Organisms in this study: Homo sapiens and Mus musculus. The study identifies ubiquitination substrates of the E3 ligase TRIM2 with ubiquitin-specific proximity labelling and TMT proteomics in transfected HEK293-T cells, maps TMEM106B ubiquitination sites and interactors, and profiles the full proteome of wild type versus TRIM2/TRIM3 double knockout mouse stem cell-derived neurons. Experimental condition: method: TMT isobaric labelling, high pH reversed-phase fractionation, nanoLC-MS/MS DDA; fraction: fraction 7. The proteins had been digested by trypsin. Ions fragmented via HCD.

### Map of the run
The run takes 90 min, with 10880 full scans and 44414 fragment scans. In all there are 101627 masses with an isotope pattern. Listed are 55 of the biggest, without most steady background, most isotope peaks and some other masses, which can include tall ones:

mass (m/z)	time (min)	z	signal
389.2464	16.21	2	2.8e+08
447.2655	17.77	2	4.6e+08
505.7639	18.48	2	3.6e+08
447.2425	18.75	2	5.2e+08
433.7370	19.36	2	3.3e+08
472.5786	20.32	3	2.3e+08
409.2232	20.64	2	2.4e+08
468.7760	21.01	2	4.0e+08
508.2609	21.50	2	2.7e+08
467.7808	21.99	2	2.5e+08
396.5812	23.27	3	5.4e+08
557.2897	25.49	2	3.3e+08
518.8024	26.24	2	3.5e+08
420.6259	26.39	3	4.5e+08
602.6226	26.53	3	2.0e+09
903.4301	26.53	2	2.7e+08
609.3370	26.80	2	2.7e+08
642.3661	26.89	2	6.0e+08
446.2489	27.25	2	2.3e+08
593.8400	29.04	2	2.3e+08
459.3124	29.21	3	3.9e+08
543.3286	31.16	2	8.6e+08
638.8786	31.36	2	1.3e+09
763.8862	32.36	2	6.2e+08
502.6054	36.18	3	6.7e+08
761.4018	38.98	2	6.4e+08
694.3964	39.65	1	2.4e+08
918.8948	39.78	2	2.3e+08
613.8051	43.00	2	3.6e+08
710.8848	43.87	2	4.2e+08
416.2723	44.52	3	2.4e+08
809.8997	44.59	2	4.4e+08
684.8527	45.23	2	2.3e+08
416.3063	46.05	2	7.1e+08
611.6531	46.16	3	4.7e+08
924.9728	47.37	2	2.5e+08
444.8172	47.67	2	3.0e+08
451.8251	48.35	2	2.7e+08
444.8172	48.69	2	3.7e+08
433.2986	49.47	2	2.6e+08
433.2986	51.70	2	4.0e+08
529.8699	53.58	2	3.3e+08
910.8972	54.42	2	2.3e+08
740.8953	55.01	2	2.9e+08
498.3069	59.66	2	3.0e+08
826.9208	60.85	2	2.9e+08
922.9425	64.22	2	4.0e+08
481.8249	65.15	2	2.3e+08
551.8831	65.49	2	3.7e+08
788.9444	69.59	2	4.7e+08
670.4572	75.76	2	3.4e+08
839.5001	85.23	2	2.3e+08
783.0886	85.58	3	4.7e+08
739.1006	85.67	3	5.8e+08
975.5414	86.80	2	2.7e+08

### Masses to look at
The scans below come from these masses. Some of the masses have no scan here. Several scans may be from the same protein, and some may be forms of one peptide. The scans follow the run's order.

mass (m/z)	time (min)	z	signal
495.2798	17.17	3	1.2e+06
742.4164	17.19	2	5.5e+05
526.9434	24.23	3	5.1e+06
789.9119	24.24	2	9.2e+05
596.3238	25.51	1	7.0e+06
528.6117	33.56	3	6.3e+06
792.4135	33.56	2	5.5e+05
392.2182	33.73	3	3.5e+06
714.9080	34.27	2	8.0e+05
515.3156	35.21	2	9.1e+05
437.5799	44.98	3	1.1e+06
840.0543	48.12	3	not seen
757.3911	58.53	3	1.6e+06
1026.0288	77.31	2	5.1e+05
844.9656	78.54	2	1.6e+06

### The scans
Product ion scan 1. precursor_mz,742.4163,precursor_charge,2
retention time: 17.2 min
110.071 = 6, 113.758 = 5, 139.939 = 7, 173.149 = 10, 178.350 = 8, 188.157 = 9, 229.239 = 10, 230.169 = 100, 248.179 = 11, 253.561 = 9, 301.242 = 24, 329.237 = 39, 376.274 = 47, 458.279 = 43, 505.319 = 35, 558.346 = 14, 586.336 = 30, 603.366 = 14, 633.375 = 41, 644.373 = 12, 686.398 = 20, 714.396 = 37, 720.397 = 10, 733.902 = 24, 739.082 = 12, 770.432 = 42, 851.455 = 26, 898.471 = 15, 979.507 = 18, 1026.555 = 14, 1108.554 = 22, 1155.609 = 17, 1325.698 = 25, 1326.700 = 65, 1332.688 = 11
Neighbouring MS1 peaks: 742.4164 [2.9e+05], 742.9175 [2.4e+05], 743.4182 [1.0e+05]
Best match: [+229.1629]-VEQQHQEK[+229.1629]
Posterior probability: 0.99
Competing matches: none
From: Chromosome-associated kinesin KIF4 (Kif4, P33174)
Explained peaks:
whole tag 230.169
y_1 376.274
b_2 458.279
y_4 770.432
y_3 633.375
b_1 329.237
b_4 714.396
y_2 505.319
b_3 586.336
b_5 851.455
a_1 301.242
prec-NH3++ 733.902
b_7 1108.554
a_4 686.398
b_6 979.507
a_3 558.346
y_6 1026.555
H immonium 110.071

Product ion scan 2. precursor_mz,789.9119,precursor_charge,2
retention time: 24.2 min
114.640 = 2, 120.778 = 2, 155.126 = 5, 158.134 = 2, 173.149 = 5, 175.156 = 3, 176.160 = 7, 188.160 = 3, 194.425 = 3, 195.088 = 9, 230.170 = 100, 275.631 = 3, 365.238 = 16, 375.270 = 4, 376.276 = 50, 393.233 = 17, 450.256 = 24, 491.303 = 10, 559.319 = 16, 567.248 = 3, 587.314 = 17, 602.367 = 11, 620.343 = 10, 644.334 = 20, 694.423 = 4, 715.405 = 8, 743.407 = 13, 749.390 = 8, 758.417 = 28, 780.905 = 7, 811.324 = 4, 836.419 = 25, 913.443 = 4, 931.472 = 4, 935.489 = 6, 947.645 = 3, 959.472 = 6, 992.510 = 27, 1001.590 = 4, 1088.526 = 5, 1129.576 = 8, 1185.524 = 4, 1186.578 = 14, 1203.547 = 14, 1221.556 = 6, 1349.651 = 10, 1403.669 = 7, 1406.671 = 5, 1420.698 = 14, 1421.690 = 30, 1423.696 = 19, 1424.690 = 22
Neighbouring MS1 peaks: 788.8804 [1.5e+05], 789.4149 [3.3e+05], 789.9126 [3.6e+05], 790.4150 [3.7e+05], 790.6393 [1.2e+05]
Best match: [+229.1629]-YGHGVSEEDK[+229.1629]
Posterior probability: 0.99
Competing matches: none
From: Contactin-1 (Cntn1, P12960)
Explained peaks:
whole tag 230.170
y_1 376.276
y_7 992.510
y_5 836.419
b_2 450.256
b_4 644.334
b_1 393.233
b_3 587.314
a_3 559.319
a_1 365.238
y_9 1186.578
b_9 1203.547
b_5 743.407
y_3 620.343
y_2 491.303
GH internal 195.088
y_8 1129.576
a_5 715.405
y_4 749.390
prec-H2O++ 780.905
y_6 935.489
b_7 959.472
b_8 1088.526
b_9-H2O 1185.524

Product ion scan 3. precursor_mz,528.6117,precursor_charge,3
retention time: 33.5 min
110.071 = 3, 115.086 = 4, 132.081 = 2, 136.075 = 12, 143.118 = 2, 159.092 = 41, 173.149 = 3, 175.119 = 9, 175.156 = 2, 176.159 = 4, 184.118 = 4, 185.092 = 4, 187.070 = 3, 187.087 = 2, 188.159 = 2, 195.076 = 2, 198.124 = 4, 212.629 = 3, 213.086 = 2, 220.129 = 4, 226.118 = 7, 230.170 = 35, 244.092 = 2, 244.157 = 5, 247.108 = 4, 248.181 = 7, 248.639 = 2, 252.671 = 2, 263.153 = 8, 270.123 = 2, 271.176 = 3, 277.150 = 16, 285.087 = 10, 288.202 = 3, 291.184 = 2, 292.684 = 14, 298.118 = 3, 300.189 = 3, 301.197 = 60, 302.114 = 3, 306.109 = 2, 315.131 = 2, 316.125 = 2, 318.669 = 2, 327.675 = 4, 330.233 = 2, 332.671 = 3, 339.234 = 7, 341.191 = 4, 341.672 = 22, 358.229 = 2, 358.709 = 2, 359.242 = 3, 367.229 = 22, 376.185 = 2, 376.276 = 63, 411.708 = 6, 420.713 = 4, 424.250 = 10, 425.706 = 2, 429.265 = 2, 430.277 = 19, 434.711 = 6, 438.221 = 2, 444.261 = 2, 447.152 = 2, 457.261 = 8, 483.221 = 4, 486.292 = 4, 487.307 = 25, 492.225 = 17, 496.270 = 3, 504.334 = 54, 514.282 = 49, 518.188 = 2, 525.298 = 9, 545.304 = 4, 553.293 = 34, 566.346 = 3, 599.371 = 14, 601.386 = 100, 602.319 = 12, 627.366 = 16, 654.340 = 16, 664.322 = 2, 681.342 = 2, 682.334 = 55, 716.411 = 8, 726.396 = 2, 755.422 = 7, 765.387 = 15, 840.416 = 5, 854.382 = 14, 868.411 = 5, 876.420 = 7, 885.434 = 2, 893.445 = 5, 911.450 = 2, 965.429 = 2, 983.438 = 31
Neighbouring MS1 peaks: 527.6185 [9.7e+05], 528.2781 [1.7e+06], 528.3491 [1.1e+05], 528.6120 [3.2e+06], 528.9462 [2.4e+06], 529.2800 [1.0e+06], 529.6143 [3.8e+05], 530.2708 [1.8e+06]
Best match: [+229.1629]-HGEEWDPQK[+229.1629]
Posterior probability: 0.99
Competing matches: none
From: Sperm-associated antigen 7 (Spag7, Q7TNE3)
Explained peaks:
y_3 601.386
y_1 376.276
y_3++ 301.197
b_4 682.334
y_2 504.334
W immonium 159.092
whole tag 230.170
b_3 553.293
b_6 983.438
y_2-NH3 487.307
b_1 367.229
b_4++ 341.672
b_6++ 492.225
b_3++ 277.150
a_4 654.340
y_3-NH3++ 292.684
b_2 424.250
a_3 525.298
y_4 716.411
a_1 339.234
PQ internal 226.118
b_5++ 434.711
b_5 868.411
a_5 840.416
y_2-NH3++ 244.157
b_6-H2O++ 483.221
b_1++ 184.118
DP-CO internal 185.092
PQ-CO internal 198.124
H immonium 110.071
b_2++ 212.629
GE internal 187.070
WD internal 302.114
b_5-H2O++ 425.706
b_4-H2O 664.322
b_6-H2O 965.429
y_2++ 252.671
DP internal 213.086
y_4++ 358.709

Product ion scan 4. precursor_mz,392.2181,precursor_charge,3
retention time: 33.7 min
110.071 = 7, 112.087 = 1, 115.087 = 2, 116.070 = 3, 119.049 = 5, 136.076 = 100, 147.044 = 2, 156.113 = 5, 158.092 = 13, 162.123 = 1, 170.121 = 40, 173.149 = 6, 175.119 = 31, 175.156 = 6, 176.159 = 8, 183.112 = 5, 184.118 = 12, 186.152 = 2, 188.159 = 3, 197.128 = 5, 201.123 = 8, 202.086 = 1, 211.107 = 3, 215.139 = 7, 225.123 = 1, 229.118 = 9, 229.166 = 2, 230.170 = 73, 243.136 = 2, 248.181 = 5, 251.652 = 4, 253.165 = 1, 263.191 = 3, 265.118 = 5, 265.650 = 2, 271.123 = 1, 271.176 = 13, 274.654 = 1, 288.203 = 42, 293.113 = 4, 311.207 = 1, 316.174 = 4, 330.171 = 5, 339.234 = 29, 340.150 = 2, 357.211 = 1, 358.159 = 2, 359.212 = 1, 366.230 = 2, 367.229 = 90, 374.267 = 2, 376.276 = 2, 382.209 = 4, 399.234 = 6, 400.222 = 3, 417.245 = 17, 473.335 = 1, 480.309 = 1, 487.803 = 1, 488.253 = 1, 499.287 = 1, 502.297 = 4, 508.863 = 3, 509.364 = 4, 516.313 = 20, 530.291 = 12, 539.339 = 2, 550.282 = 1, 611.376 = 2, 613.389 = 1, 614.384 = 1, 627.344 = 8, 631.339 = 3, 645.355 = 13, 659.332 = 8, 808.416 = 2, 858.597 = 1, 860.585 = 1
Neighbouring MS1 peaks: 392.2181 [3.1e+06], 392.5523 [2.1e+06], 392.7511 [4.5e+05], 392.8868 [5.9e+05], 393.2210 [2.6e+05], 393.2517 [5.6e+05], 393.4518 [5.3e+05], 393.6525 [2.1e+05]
Best match: [+229.1629]-HYEVEIR
Posterior probability: 0.99
Competing matches: none
From: Very-long-chain enoyl-CoA reductase (Tecr, Q9CY27)
Explained peaks:
Y immonium 136.076
b_1 367.229
whole tag 230.170
y_2 288.203
y_1 175.119
a_1 339.234
y_4 516.313
y_3 417.245
y_2-NH3 271.176
y_1-NH3 158.092
y_5 645.355
b_1++ 184.118
b_2 530.291
EV internal 229.118
b_3 659.332
y_5-H2O 627.344
EV-CO internal 201.123
EI-CO internal 215.139
H immonium 110.071
y_3-H2O 399.234
YE-CO internal 265.118
b_3++ 330.171
YE internal 293.113
a_2 502.297
y_3-NH3 400.222
EV-H2O internal 211.107
a_3 631.339
EVE internal 358.159
b_2++ 265.650
y_6 808.416
EI internal 243.136
EVE-H2O internal 340.150
R-NH3 immonium 112.087
y_4-NH3 499.287
EI-H2O internal 225.123

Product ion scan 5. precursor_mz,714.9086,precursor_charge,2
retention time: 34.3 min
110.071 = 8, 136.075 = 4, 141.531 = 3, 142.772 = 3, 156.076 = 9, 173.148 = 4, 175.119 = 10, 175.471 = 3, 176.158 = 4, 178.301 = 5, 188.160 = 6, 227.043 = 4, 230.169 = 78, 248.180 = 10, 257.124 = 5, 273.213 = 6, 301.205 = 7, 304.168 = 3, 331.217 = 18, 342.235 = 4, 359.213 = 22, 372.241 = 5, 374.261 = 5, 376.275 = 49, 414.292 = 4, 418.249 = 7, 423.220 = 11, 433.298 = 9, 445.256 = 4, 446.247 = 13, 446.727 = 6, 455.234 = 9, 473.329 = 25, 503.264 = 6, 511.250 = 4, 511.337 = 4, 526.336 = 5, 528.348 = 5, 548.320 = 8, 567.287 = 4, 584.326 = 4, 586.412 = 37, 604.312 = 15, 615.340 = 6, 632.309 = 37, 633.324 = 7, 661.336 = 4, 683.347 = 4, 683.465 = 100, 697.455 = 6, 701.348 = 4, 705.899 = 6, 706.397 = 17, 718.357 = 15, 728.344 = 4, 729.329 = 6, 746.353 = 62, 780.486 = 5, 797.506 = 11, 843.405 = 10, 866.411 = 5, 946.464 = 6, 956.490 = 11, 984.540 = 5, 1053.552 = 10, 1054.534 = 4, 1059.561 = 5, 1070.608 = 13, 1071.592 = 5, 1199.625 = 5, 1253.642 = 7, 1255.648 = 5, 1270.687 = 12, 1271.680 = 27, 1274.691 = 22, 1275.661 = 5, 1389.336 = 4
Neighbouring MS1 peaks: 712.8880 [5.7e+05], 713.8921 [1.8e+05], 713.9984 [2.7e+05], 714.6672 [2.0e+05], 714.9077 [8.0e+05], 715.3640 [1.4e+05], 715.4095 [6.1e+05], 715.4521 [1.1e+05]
Best match: [+229.1629]-ESGENPPLK[+229.1629]
Posterior probability: 0.99
Competing matches: none
From: Chromosome-associated kinesin KIF4 (Kif4, P33174)
Explained peaks:
y_4 683.465
whole tag 230.169
b_5 746.353
y_1 376.275
b_4 632.309
y_3 586.412
b_1 359.213
a_1 331.217
prec-NH3++ 706.397
a_4 604.312
a_5 718.357
b_2 446.247
y_8 1070.608
y_5 797.506
b_6 843.405
a_2 418.249
b_3 503.264
prec-H2O++ 705.899
b_5-NH3 729.329
y_5-NH3 780.486
b_5-H2O 728.344
y_4++ 342.235

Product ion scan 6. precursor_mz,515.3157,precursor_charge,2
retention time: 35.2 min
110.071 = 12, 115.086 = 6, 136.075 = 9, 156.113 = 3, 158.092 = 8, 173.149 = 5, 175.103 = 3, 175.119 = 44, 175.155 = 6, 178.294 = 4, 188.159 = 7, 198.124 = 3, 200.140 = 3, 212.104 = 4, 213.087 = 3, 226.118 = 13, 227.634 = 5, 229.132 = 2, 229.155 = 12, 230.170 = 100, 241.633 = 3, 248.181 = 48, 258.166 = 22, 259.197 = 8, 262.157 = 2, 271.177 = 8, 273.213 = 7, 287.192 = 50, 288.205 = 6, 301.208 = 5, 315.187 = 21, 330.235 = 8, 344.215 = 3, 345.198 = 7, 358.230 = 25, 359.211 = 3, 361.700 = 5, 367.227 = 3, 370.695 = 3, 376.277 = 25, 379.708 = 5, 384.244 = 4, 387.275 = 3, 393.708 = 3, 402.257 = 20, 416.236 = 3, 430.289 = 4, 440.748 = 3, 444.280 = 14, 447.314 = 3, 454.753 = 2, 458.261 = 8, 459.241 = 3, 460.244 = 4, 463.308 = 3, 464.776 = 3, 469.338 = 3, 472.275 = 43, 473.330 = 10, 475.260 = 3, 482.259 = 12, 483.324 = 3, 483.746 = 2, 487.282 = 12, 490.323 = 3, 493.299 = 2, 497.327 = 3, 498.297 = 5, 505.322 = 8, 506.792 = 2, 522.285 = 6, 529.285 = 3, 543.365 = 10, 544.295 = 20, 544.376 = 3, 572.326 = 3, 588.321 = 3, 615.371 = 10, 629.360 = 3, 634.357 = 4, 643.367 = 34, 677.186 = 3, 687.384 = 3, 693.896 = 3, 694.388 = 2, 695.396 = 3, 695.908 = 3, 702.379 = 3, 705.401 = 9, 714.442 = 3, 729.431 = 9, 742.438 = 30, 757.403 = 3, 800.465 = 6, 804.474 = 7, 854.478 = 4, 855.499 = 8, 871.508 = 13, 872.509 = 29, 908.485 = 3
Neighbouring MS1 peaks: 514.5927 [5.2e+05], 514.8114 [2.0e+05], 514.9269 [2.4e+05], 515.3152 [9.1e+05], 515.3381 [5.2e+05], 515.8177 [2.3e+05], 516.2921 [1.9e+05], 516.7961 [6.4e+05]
Best match: [+229.1629]-AGEGVVLR
Posterior probability: 0.98
Competing matches: none
From: Protein turtle homolog B (Igsf9b, E9PZ19)
Explained peaks:
whole tag 230.170
y_1 175.119
b_5 643.367
b_6 742.438
b_2 358.230
b_4 544.295
b_3 487.282
a_5 615.371
y_5 543.365
y_7 729.431
y_2-NH3 271.177
y_1-NH3 158.092
a_2 330.235
a_1 273.213
y_2 288.205
b_1 301.208
y_3 387.275
a_6 714.442

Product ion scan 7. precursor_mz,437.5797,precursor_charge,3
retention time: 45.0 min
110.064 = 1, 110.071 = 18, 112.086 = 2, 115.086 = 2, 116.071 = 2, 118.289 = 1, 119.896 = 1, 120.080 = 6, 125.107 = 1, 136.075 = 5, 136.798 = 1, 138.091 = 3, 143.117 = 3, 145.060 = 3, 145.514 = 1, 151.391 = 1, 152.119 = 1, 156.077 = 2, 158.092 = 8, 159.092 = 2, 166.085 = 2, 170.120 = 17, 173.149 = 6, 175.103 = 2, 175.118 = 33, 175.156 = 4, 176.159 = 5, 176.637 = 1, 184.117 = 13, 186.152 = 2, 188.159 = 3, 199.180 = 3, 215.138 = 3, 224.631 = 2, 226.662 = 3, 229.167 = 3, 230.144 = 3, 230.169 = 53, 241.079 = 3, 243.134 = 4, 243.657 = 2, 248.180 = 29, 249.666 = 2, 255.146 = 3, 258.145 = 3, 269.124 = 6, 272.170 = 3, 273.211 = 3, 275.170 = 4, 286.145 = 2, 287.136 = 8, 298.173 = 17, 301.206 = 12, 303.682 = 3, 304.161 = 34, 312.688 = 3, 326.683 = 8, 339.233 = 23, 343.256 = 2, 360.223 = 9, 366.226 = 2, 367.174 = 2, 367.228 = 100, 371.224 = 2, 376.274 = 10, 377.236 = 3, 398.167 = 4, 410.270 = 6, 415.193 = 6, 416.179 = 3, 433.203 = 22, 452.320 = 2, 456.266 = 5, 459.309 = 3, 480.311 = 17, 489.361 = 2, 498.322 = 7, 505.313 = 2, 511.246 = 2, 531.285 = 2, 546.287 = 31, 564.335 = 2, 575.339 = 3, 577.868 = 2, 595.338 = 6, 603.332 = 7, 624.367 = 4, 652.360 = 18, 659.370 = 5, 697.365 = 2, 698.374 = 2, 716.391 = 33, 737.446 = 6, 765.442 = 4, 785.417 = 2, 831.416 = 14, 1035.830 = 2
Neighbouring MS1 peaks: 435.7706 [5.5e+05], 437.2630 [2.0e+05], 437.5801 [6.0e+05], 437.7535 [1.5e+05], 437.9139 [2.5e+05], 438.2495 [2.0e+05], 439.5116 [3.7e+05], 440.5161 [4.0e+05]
Best match: [+229.1629]-HLN[+0.9840]GLLEER
Posterior probability: 0.99
Competing matches: none
From: Chromosome-associated kinesin KIF4 (Kif4, P33174)
Explained peaks:
b_1 367.228
whole tag 230.169
y_2 304.161
y_1 175.118
y_6 716.391
y_4 546.287
a_1 339.233
y_3 433.203
b_4 652.360
H immonium 110.071
b_2 480.311
b_3++ 298.173
y_7 831.416
b_1++ 184.117
b_4++ 326.683
y_1-NH3 158.092
y_2-NH3 287.136
a_5 737.446
b_3 595.338
y_3-H2O 415.193
y_5 659.370
LE internal 243.134
b_5 765.442
a_4 624.367
LE-CO internal 215.138
y_3-NH3 416.179
a_2 452.320
y_6-H2O 698.374
R-NH3 immonium 112.086

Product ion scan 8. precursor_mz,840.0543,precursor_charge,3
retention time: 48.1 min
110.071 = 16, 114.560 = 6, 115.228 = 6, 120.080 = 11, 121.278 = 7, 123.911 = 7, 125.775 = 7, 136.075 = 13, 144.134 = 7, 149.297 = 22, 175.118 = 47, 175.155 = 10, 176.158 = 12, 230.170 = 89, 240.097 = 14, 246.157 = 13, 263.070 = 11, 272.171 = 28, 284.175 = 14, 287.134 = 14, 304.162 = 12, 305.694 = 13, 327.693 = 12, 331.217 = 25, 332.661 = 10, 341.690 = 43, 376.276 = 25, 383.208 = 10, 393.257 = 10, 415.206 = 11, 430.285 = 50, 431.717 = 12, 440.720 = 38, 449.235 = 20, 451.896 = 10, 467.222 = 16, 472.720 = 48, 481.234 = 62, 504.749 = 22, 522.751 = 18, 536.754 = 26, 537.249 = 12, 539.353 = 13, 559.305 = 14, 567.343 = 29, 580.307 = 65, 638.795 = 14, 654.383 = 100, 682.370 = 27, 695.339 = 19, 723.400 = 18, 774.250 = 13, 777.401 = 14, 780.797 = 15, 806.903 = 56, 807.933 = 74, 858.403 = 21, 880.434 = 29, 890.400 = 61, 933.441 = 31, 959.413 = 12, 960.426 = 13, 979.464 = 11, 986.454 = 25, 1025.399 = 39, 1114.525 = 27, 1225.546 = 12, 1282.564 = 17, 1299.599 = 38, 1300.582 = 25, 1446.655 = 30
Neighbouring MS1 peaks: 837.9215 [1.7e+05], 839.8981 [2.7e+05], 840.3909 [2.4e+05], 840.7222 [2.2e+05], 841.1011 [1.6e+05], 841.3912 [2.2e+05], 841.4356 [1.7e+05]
Best match: [+229.1629]-TVHDM[+15.9949]DQFGQQQYDIYER
Posterior probability: 0.99
Competing matches: none
From: Plakophilin-4 (Pkp4, Q68FH0)
Explained peaks:
whole tag 230.170
y_4 580.307
b_2 430.285
b_6++ 472.720
y_1 175.118
b_4++ 341.690
y_10 1299.599
y_11 1446.655
b_3 567.343
b_6-CH4SO 880.434
b_4 682.370
y_8 1114.525
b_7++ 536.754
b_1 331.217
y_7 986.454
y_6 858.403
y_5 695.339
y_10-NH3 1282.564
y_3 467.222
H immonium 110.071
y_2-NH3 287.134
b_9++ 638.795
b_3++ 284.175
a_3 539.353
Y immonium 136.075
y_2 304.162
y_9-NH3 1225.546
b_5++ 415.206
F immonium 120.080

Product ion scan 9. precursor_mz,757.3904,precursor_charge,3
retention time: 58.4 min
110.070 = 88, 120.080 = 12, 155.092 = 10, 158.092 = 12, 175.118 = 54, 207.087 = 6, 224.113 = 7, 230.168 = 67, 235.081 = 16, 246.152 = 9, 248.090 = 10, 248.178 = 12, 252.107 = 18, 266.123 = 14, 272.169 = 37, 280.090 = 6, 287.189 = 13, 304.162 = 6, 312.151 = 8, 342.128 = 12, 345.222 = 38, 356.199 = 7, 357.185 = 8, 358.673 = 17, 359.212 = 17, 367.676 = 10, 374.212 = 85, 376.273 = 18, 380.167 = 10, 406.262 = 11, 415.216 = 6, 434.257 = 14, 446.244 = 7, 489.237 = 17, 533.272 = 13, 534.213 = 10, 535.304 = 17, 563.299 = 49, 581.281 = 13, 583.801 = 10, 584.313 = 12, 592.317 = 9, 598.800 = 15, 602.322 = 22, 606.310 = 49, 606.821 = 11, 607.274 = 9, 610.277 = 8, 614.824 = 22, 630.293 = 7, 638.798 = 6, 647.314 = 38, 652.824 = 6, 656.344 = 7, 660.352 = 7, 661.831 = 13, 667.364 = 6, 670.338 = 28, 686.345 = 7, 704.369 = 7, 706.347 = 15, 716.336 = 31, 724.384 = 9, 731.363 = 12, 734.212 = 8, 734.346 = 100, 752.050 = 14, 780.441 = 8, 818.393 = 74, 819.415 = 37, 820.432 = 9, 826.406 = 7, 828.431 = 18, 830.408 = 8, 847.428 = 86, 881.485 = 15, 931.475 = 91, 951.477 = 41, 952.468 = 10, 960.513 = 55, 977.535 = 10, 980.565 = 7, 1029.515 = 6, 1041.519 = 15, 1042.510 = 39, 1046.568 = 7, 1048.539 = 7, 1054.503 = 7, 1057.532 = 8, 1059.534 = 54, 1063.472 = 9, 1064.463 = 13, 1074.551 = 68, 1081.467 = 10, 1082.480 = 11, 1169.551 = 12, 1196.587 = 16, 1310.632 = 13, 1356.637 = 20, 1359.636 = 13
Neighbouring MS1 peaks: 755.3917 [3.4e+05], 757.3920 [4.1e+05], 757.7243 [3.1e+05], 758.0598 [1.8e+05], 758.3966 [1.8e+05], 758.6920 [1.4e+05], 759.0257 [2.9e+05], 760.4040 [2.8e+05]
Best match: [+229.1629]-ESSNSLLNHQLSEIDQAR
Posterior probability: 0.99
Competing matches: none
From: HBS1-like protein (Hbs1l, Q69ZS7)
Explained peaks:
b_5 734.346
y_8 931.475
H immonium 110.070
b_6 847.428
y_3 374.212
y_7 818.393
b_8 1074.551
whole tag 230.168
b_7 960.513
y_1 175.118
y_9 1059.534
b_9++ 606.310
y_9-NH3 1042.510
b_4 647.314
b_5-H2O 716.336
b_10++ 670.338
y_5 602.322
NH internal 252.107
b_1 359.212
y_4 489.237
y_10 1196.587
y_9-H2O 1041.519
y_10++ 598.800
a_5 706.347
HQ internal 266.123
y_11 1310.632
b_10-NH3++ 661.831
b_3 533.272
y_6 731.363
y_5-H2O 584.313
y_1-NH3 158.092
NHQ internal 380.167
y_2 246.152
y_3-NH3 357.185
b_8-NH3 1057.532
b_6-NH3 830.408
b_2 446.244
b_4-NH3 630.293
NH-CO internal 224.113
y_3-H2O 356.199
b_13-NH3++ 826.406

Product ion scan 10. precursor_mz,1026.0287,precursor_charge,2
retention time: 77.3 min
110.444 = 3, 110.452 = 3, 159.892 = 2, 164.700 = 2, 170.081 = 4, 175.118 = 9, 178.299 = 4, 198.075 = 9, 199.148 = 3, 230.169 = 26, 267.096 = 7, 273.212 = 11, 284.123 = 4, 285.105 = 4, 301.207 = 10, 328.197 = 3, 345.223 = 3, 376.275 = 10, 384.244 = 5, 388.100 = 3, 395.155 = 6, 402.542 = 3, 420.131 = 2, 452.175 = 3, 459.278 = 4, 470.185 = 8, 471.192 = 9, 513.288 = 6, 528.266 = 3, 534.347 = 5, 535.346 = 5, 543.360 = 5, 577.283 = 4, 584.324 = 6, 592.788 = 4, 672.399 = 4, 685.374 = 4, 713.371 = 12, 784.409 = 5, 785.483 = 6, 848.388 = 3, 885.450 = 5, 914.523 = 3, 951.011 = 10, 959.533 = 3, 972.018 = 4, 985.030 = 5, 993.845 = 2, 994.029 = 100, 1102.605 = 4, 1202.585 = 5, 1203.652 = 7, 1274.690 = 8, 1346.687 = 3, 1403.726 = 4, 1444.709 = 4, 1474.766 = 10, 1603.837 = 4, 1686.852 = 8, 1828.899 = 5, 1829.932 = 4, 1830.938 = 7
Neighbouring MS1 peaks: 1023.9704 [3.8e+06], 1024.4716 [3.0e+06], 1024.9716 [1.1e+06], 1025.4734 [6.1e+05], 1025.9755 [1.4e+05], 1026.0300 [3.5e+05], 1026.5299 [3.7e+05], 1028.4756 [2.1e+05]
Best match: [+229.1629]-AM[+15.9949]EAEATSTELEVVLGR
Posterior probability: 0.99
Competing matches: none
From: Leucine-rich repeat and fibronectin type III domain-containing protein 1 (Lrfn1, Q2WF71)
Explained peaks:
prec-CH4SO++ 994.029
whole tag 230.169
a_1 273.212
b_1 301.207
y_14 1474.766
y_1 175.118
y_16-CH4SO 1686.852
y_12 1274.690
y_11 1203.652
y_7 785.483
b_4-CH4SO 584.324
b_3-CH4SO 513.288
b_2-CH4SO 384.244
y_5 543.360
b_7-CH4SO 885.450
y_6 672.399
y_10 1102.605
y_13 1403.726
b_3 577.283
y_8 914.523
b_6 848.388
y_3-NH3 328.197
y_3 345.223

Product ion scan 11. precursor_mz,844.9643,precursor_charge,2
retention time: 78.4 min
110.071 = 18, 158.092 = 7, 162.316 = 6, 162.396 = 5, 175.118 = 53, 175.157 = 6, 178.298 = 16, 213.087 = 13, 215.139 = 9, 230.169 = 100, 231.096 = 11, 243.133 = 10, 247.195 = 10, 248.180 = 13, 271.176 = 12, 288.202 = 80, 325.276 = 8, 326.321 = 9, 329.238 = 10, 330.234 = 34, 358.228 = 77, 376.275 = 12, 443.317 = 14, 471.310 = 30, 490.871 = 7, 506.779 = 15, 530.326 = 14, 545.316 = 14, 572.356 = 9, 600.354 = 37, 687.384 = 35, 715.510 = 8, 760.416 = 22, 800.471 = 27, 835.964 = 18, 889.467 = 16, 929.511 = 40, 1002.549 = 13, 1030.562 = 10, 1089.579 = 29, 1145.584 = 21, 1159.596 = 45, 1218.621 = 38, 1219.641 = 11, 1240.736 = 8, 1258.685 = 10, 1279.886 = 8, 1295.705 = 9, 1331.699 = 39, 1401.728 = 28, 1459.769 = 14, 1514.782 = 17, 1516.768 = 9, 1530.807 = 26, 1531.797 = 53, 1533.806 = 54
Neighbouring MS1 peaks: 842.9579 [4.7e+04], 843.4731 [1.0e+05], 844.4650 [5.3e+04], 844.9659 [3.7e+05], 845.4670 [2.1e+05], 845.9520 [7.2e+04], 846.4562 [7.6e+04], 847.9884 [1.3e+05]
Best match: [+229.1629]-QIESLETELELR
Posterior probability: 0.99
Competing matches: none
From: Chromosome-associated kinesin KIF4 (Kif4, P33174)
Explained peaks:
whole tag 230.169
y_2 288.202
b_1 358.228
y_1 175.118
b_8 1159.596
b_6 929.511
y_11 1331.699
y_10 1218.621
b_3 600.354
b_4 687.384
a_1 330.234
b_2 471.310
y_9 1089.579
b_10 1401.728
b_5 800.471
y_6 760.416
prec-H2O++ 835.964
y_7 889.467
a_2 443.317
y_4 530.326
y_8 1002.549
ET-H2O internal 213.087
y_2-NH3 271.176
ET internal 231.096
IE internal 243.133
b_7 1030.562
IE-CO internal 215.139
a_3 572.356
y_1-NH3 158.092

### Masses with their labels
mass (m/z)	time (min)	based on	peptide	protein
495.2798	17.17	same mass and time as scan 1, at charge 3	[+229.1629]-VEQQHQEK[+229.1629]	Kif4
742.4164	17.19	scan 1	[+229.1629]-VEQQHQEK[+229.1629]	Kif4
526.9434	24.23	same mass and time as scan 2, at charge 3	[+229.1629]-YGHGVSEEDK[+229.1629]	Cntn1
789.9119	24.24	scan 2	[+229.1629]-YGHGVSEEDK[+229.1629]	Cntn1
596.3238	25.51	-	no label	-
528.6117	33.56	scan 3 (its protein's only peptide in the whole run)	[+229.1629]-HGEEWDPQK[+229.1629]	Spag7 (rests on one peptide)
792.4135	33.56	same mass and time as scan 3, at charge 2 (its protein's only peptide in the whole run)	[+229.1629]-HGEEWDPQK[+229.1629]	Spag7 (rests on one peptide)
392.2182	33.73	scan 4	[+229.1629]-HYEVEIR	Tecr
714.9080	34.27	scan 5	[+229.1629]-ESGENPPLK[+229.1629]	Kif4
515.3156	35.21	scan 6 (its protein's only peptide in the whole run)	[+229.1629]-AGEGVVLR	Igsf9b (rests on one peptide)
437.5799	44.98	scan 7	[+229.1629]-HLN[+0.9840]GLLEER	Kif4
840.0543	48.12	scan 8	[+229.1629]-TVHDM[+15.9949]DQFGQQQYDIYER	Pkp4
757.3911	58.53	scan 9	[+229.1629]-ESSNSLLNHQLSEIDQAR	Hbs1l
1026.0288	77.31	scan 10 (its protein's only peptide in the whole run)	[+229.1629]-AM[+15.9949]EAEATSTELEVVLGR	Lrfn1 (rests on one peptide)
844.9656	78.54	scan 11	[+229.1629]-QIESLETELELR	Kif4

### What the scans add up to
- Scans 1, 5, 7 and 11: 4 peptides of Chromosome-associated kinesin KIF4 (Kif4, P33174). These scans cover residues 764-772, 787-795, 820-831 and 924-931 of its 1231 residues.